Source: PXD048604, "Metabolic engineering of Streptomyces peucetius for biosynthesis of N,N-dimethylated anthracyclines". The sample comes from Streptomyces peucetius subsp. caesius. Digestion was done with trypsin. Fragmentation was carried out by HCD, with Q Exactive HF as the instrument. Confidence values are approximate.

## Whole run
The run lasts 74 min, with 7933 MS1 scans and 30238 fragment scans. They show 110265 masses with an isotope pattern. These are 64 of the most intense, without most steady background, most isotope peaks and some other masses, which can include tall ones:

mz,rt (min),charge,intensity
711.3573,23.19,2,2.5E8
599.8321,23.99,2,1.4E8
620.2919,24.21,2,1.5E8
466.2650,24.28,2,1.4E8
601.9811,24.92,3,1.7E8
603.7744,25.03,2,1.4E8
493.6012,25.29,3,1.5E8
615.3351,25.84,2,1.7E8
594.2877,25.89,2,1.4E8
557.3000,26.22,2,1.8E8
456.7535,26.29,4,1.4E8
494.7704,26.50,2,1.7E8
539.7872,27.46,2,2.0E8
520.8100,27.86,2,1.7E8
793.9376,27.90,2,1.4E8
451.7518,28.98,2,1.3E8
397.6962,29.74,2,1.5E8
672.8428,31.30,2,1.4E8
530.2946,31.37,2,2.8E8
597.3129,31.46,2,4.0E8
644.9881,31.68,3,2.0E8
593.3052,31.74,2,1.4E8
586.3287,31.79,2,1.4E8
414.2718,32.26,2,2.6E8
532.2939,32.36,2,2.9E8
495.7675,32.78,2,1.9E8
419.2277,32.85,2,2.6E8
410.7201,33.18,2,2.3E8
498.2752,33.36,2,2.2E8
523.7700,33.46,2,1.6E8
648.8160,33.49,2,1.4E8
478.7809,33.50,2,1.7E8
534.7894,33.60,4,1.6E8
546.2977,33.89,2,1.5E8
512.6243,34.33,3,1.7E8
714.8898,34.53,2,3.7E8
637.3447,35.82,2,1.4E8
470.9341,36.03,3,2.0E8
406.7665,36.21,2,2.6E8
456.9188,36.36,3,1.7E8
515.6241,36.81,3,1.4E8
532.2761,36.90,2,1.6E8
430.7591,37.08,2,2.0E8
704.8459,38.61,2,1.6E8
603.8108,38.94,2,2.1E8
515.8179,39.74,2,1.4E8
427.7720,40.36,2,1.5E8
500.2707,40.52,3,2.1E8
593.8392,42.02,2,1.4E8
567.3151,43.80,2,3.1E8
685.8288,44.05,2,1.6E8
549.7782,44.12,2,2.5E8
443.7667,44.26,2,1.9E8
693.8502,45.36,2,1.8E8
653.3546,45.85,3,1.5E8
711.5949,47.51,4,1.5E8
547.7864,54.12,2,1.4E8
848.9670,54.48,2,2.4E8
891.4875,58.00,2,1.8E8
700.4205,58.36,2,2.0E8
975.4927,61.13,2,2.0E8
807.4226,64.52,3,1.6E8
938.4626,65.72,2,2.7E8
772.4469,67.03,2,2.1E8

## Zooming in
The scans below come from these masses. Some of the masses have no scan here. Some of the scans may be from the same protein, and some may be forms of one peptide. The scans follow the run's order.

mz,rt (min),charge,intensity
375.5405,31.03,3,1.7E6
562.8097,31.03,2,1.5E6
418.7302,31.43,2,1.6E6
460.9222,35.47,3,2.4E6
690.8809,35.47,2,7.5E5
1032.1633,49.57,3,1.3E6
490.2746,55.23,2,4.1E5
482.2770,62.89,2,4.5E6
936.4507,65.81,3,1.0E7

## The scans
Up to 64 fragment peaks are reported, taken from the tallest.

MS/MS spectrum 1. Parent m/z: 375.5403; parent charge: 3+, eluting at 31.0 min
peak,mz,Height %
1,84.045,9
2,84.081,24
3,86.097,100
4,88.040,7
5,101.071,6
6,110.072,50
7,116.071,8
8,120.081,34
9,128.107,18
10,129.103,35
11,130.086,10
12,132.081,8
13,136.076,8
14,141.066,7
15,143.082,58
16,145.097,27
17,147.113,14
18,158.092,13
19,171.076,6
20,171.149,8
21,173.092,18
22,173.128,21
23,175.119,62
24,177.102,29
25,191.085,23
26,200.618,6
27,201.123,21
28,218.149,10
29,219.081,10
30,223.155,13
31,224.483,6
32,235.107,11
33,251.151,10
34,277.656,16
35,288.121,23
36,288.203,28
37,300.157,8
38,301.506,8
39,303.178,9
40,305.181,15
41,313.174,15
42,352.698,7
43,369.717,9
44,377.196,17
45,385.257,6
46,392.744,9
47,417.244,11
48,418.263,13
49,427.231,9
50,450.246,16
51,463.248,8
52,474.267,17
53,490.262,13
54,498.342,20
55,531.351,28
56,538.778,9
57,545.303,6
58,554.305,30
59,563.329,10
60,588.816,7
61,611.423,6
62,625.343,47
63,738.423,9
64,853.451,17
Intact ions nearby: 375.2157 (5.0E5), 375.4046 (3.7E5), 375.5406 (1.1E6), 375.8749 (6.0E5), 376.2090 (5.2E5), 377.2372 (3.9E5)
Best match: VTADIAHELR
Match confidence: 0.99
Source protein: histidine kinase (OGH68_20600, A0ABY6I9U9)
Identified fragments: immonium E-H2O 84.045, immonium L/I 86.097, immonium D 88.040, immonium H 110.072, internal-TA-CO 145.097, y1-NH3 158.092, internal-TA 173.092, a2 173.128, y1 175.119, b2 201.123, y4++ 277.656, internal-TAD 288.121, y2 288.203, internal-ADI 300.157, y5++ 313.174, y6++ 369.717, y3 417.244, y7++ 427.231, y4 554.305, y5 625.343, y6 738.423, y7 853.451

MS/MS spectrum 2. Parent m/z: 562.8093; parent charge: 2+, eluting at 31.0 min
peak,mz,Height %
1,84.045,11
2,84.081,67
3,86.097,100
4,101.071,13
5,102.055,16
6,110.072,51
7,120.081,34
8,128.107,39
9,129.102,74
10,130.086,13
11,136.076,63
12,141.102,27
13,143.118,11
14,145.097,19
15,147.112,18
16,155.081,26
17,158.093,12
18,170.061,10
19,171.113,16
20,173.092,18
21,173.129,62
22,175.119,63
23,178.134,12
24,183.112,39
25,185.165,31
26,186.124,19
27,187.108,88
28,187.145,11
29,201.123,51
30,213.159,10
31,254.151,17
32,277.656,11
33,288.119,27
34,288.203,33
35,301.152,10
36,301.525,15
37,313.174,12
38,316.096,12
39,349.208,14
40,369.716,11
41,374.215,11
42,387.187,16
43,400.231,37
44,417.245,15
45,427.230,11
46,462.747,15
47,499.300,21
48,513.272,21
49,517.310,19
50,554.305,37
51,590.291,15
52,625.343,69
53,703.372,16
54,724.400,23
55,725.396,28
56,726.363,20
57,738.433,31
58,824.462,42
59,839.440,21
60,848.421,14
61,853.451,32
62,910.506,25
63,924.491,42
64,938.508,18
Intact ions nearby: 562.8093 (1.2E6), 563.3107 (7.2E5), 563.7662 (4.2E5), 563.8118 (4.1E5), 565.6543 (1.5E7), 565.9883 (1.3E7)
Same neutral mass as scan 1, at another charge and at about the same time. Recurring here: scan 1's y3, y4, y5, y5++, y6, y6++, y7 and y7++.
Best match: VTADIAHELR
Match confidence: 0.99
Source protein: histidine kinase (OGH68_20600, A0ABY6I9U9)
Identified fragments: immonium E-H2O 84.045, immonium L/I 86.097, immonium E 102.055, immonium H 110.072, internal-TA-CO 145.097, internal-TA-H2O 155.081, y1-NH3 158.093, internal-TA 173.092, a2 173.129, y1 175.119, b2-H2O 183.112, b2 201.123, b3-H2O 254.151, internal-TAD 288.119, y2 288.203, y5++ 313.174, y6++ 369.716, b4 387.187, y3 417.245, y7++ 427.230, y8++ 462.747, y9++ 513.272, y4 554.305, y5 625.343, y6 738.433, y7 853.451, y8 924.491

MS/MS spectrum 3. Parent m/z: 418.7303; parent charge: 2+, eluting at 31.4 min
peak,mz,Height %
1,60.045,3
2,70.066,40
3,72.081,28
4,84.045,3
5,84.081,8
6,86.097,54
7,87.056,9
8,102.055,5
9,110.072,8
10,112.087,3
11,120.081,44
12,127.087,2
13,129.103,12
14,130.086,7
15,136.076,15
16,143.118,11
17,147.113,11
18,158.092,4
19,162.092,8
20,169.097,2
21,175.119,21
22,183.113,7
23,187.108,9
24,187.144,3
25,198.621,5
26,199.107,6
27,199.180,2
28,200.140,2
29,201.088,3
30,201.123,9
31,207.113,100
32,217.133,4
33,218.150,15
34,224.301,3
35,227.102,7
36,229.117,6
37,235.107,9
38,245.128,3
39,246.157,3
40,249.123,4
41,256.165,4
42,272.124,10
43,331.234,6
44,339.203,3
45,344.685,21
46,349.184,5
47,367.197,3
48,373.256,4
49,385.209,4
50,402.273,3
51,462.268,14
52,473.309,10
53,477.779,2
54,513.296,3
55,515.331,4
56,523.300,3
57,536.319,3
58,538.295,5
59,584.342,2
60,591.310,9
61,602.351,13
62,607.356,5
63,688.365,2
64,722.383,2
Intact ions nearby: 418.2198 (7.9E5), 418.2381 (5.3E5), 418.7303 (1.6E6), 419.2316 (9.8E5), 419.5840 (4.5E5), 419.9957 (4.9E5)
Best match: SFEAALAK
Match confidence: 0.99
Identified fragments: a1 60.045, immonium E-H2O 84.045, immonium K-NH3 84.081, immonium L/I 86.097, immonium E 102.055, immonium F 120.081, y1-H2O 129.103, y1-NH3 130.086, y1 147.113, y2-H2O 200.140, internal-EA 201.088, y2-NH3 201.123, a2 207.113, y2 218.150, b2 235.107, internal-AAL 256.165, internal-EAA 272.124, y3 331.234, internal-EAAL 385.209, y4 402.273, y5 473.309, y6-H2O 584.342, y6 602.351
Another precursor seems to contribute: LDAYVVR (2+), giving y1 175.119, b2 229.117, y3 373.256, y4 536.319, y5 607.356, y6 722.383

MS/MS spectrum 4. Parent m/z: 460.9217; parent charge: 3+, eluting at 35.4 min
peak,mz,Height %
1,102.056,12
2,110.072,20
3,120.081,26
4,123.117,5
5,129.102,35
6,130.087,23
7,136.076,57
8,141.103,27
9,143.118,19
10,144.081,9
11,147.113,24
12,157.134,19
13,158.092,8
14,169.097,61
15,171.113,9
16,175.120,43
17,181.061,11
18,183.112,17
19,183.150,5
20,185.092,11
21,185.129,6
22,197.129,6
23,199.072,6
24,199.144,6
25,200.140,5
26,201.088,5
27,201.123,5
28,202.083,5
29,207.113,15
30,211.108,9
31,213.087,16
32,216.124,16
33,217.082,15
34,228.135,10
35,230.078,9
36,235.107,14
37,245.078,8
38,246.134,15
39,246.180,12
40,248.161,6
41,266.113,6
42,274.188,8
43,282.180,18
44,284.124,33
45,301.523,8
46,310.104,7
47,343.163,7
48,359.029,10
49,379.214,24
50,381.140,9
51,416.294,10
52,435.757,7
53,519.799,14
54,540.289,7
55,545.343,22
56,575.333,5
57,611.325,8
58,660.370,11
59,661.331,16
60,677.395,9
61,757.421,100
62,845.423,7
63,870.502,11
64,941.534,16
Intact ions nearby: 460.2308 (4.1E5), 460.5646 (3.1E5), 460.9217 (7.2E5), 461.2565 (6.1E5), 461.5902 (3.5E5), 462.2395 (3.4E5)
Best match: INDPALPDELKR
Match confidence: 0.99
Source protein: histidine kinase (OGH68_20600, A0ABY6I9U9)
Identified fragments: immonium E 102.056, y1-NH3 158.092, y1 175.120, a2 200.140, b2-NH3 211.108, b2 228.135, internal-PAL 282.180, internal-DPA 284.124, b3 343.163, y6++ 379.214, y3 416.294, y7++ 435.757, y9++ 519.799, y4 545.343, y5 660.370, y6 757.421, y7 870.502, y8 941.534

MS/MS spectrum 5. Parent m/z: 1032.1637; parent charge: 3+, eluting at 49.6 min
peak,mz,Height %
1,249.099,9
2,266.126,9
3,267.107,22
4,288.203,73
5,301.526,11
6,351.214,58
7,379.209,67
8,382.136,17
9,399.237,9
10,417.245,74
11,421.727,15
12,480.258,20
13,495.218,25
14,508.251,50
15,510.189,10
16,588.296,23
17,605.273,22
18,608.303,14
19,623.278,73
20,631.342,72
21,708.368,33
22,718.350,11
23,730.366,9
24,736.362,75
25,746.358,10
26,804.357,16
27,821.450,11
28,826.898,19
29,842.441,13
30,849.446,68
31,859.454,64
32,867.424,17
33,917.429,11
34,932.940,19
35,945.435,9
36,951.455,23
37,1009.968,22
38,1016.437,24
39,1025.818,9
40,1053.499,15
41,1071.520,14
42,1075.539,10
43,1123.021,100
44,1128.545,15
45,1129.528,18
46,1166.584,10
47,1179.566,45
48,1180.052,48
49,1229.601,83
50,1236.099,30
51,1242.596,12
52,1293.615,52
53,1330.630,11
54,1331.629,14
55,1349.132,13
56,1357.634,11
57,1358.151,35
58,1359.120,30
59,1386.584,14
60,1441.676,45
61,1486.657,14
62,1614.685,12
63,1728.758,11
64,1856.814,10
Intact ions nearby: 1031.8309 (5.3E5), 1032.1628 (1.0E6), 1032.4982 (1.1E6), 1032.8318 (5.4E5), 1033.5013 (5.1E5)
Best match: LGAHEDILPEERYEPDTGPDLDVDELR as its M+1 isotope
Match confidence: 0.99
Identified fragments: internal-HE-H2O 249.099, internal-GAH 266.126, internal-HE 267.107, y2 288.203, a4 351.214, b4 379.209, internal-HED 382.136, y3-H2O 399.237, y3 417.245, a5 480.258, internal-HEDI 495.218, b5 508.251, b6-H2O 605.273, b6 623.278, y5 631.342, a7 708.368, b7-H2O 718.350, b7 736.362, internal-PEERYE 804.357, a8 821.450, b14++ 826.898, b8 849.446, y7 859.454, b16++ 932.940, y17++ 1009.968, prec-H2O+++ 1025.818, y9 1071.520, b10 1075.539, y19++ 1123.021, y10 1128.545, y20++ 1179.566, y11 1229.601, y21++ 1236.099, y22++ 1293.615, y23-H2O++ 1349.132, y13 1441.676

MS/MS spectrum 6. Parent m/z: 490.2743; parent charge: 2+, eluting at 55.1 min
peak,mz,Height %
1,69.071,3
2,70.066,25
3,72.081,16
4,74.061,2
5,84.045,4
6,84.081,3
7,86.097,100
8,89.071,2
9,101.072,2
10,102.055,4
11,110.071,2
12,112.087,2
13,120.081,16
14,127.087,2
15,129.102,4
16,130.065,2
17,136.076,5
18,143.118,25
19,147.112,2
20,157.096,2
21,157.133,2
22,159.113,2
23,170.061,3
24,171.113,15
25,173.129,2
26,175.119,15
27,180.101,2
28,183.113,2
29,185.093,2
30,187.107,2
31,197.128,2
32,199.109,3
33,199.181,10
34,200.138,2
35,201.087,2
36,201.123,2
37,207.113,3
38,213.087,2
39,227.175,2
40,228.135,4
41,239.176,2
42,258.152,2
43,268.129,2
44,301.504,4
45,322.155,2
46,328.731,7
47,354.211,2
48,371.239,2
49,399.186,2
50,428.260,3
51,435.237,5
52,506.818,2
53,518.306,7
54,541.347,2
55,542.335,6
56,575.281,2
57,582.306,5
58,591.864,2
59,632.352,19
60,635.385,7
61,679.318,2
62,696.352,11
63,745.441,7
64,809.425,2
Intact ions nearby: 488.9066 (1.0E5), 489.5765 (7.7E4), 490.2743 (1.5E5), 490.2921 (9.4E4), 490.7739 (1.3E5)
Best match: GLINFLM(+15.99)R
Match confidence: 0.99
Identified fragments: immonium L/I 86.097, immonium R-NH3 112.087, immonium F 120.081, a2 143.118, b2 171.113, y1 175.119, internal-LI-CO 199.181, internal-IN-CO 200.138, internal-LI 227.175, internal-IN 228.135, y2 322.155, y3-CH4SO 371.239, y3 435.237, y4-CH4SO 518.306, y4 582.306, y5-CH4SO 632.352, y5-NH3 679.318, y5 696.352, y6-CH4SO 745.441

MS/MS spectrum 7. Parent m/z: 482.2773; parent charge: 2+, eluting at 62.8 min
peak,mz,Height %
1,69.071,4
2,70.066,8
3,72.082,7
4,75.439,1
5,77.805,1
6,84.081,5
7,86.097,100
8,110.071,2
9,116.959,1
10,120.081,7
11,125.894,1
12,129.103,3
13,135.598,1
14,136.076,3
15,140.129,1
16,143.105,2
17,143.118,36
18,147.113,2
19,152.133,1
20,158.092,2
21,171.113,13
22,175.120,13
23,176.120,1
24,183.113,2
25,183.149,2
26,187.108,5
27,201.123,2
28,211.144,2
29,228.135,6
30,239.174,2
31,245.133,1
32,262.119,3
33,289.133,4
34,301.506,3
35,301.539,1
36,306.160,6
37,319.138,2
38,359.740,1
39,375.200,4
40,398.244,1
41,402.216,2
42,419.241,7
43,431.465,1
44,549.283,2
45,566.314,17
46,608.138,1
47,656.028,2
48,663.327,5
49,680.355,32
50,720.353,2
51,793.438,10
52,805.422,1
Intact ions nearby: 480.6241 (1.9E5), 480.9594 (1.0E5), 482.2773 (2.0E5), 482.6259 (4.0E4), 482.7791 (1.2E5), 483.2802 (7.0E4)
Against scan 6, this peptide measures about 15.99 Da lighter. Shared peaks include scan 6's b2 and y1. Shifted by that mass: scan 6's y2 to 306.160, y3 to 419.241, y4 to 566.314, y5 to 680.355.
Best match: GLINFLMR
Match confidence: 0.99
Identified fragments: immonium L/I 86.097, immonium F 120.081, a2 143.118, y1-NH3 158.092, b2 171.113, y1 175.120, internal-IN 228.135, internal-LM 245.133, internal-NF 262.119, y2-NH3 289.133, y2 306.160, internal-INF 375.200, b4 398.244, y3-NH3 402.216, y3 419.241, y4-NH3 549.283, y4 566.314, y5-NH3 663.327, y5 680.355, y6 793.438

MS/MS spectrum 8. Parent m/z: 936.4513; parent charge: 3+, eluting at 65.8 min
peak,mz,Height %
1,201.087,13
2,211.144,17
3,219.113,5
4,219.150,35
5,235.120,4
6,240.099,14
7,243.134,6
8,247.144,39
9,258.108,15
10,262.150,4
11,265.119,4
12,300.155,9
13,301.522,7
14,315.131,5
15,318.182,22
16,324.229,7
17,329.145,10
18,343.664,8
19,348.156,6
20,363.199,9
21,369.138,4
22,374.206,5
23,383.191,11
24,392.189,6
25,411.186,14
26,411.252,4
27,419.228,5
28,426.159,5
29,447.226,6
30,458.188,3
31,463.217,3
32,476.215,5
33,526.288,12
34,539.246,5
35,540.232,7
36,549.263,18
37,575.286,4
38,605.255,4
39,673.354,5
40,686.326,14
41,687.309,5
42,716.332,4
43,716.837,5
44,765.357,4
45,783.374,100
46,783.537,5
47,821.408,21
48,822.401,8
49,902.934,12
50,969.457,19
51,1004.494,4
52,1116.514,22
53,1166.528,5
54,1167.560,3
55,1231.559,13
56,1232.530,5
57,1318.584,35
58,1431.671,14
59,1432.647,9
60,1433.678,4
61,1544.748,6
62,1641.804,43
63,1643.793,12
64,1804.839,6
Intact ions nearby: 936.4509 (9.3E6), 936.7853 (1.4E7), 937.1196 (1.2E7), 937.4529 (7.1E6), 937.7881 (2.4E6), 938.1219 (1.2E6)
Best match: VFAEQEGLEYPLLSDFWPHGETSR
Match confidence: 0.99
Identified fragments: internal-AE 201.087, internal-PL 211.144, internal-FA 219.113, a2 219.150, internal-PH 235.120, internal-EQ-H2O 240.099, internal-LE 243.134, b2 247.144, internal-EQ 258.108, y2 262.150, internal-EGL 300.155, internal-QEG 315.131, b3 318.182, internal-PLL 324.229, internal-AEQ 329.145, y6++ 343.664, internal-FAE 348.156, y3 363.199, internal-YPL 374.206, y7-H2O++ 383.191, y7++ 392.189, a4 419.228, b4 447.226, internal-AEQE 458.188, internal-GLEY 463.217, internal-FAEQ 476.215, internal-PLLSD 526.288, y5 549.263, b5 575.286, internal-PLLSDF 673.354, y6 686.326, b6-NH3 687.309, y12++ 716.332, y12++ isotope 716.837, y7-H2O 765.357, y7 783.374, y14++ 821.408, y15++ 902.934, y8 969.457, y9 1116.514, b10 1166.528, y10 1231.559, y11 1318.584, y12 1431.671, y13 1544.748, y14 1641.804, y15 1804.839

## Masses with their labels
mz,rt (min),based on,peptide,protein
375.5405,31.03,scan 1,VTADIAHELR,histidine kinase (A0ABY6I9U9)
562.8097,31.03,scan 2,VTADIAHELR,histidine kinase (A0ABY6I9U9)
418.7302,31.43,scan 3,SFEAALAK,-
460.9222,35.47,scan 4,INDPALPDELKR,histidine kinase (A0ABY6I9U9)
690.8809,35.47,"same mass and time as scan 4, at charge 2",INDPALPDELKR,histidine kinase (A0ABY6I9U9)
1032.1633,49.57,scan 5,LGAHEDILPEERYEPDTGPDLDVDELR as its M+1 isotope,-
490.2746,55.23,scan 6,GLINFLM(+15.99)R,-
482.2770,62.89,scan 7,GLINFLMR,-
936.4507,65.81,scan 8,VFAEQEGLEYPLLSDFWPHGETSR,-

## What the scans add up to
- Scans 1, 2 and 4: 2 peptides of histidine kinase (OGH68_20600, A0ABY6I9U9). These scans cover residues 74-85 and 220-229 of its 453 residues.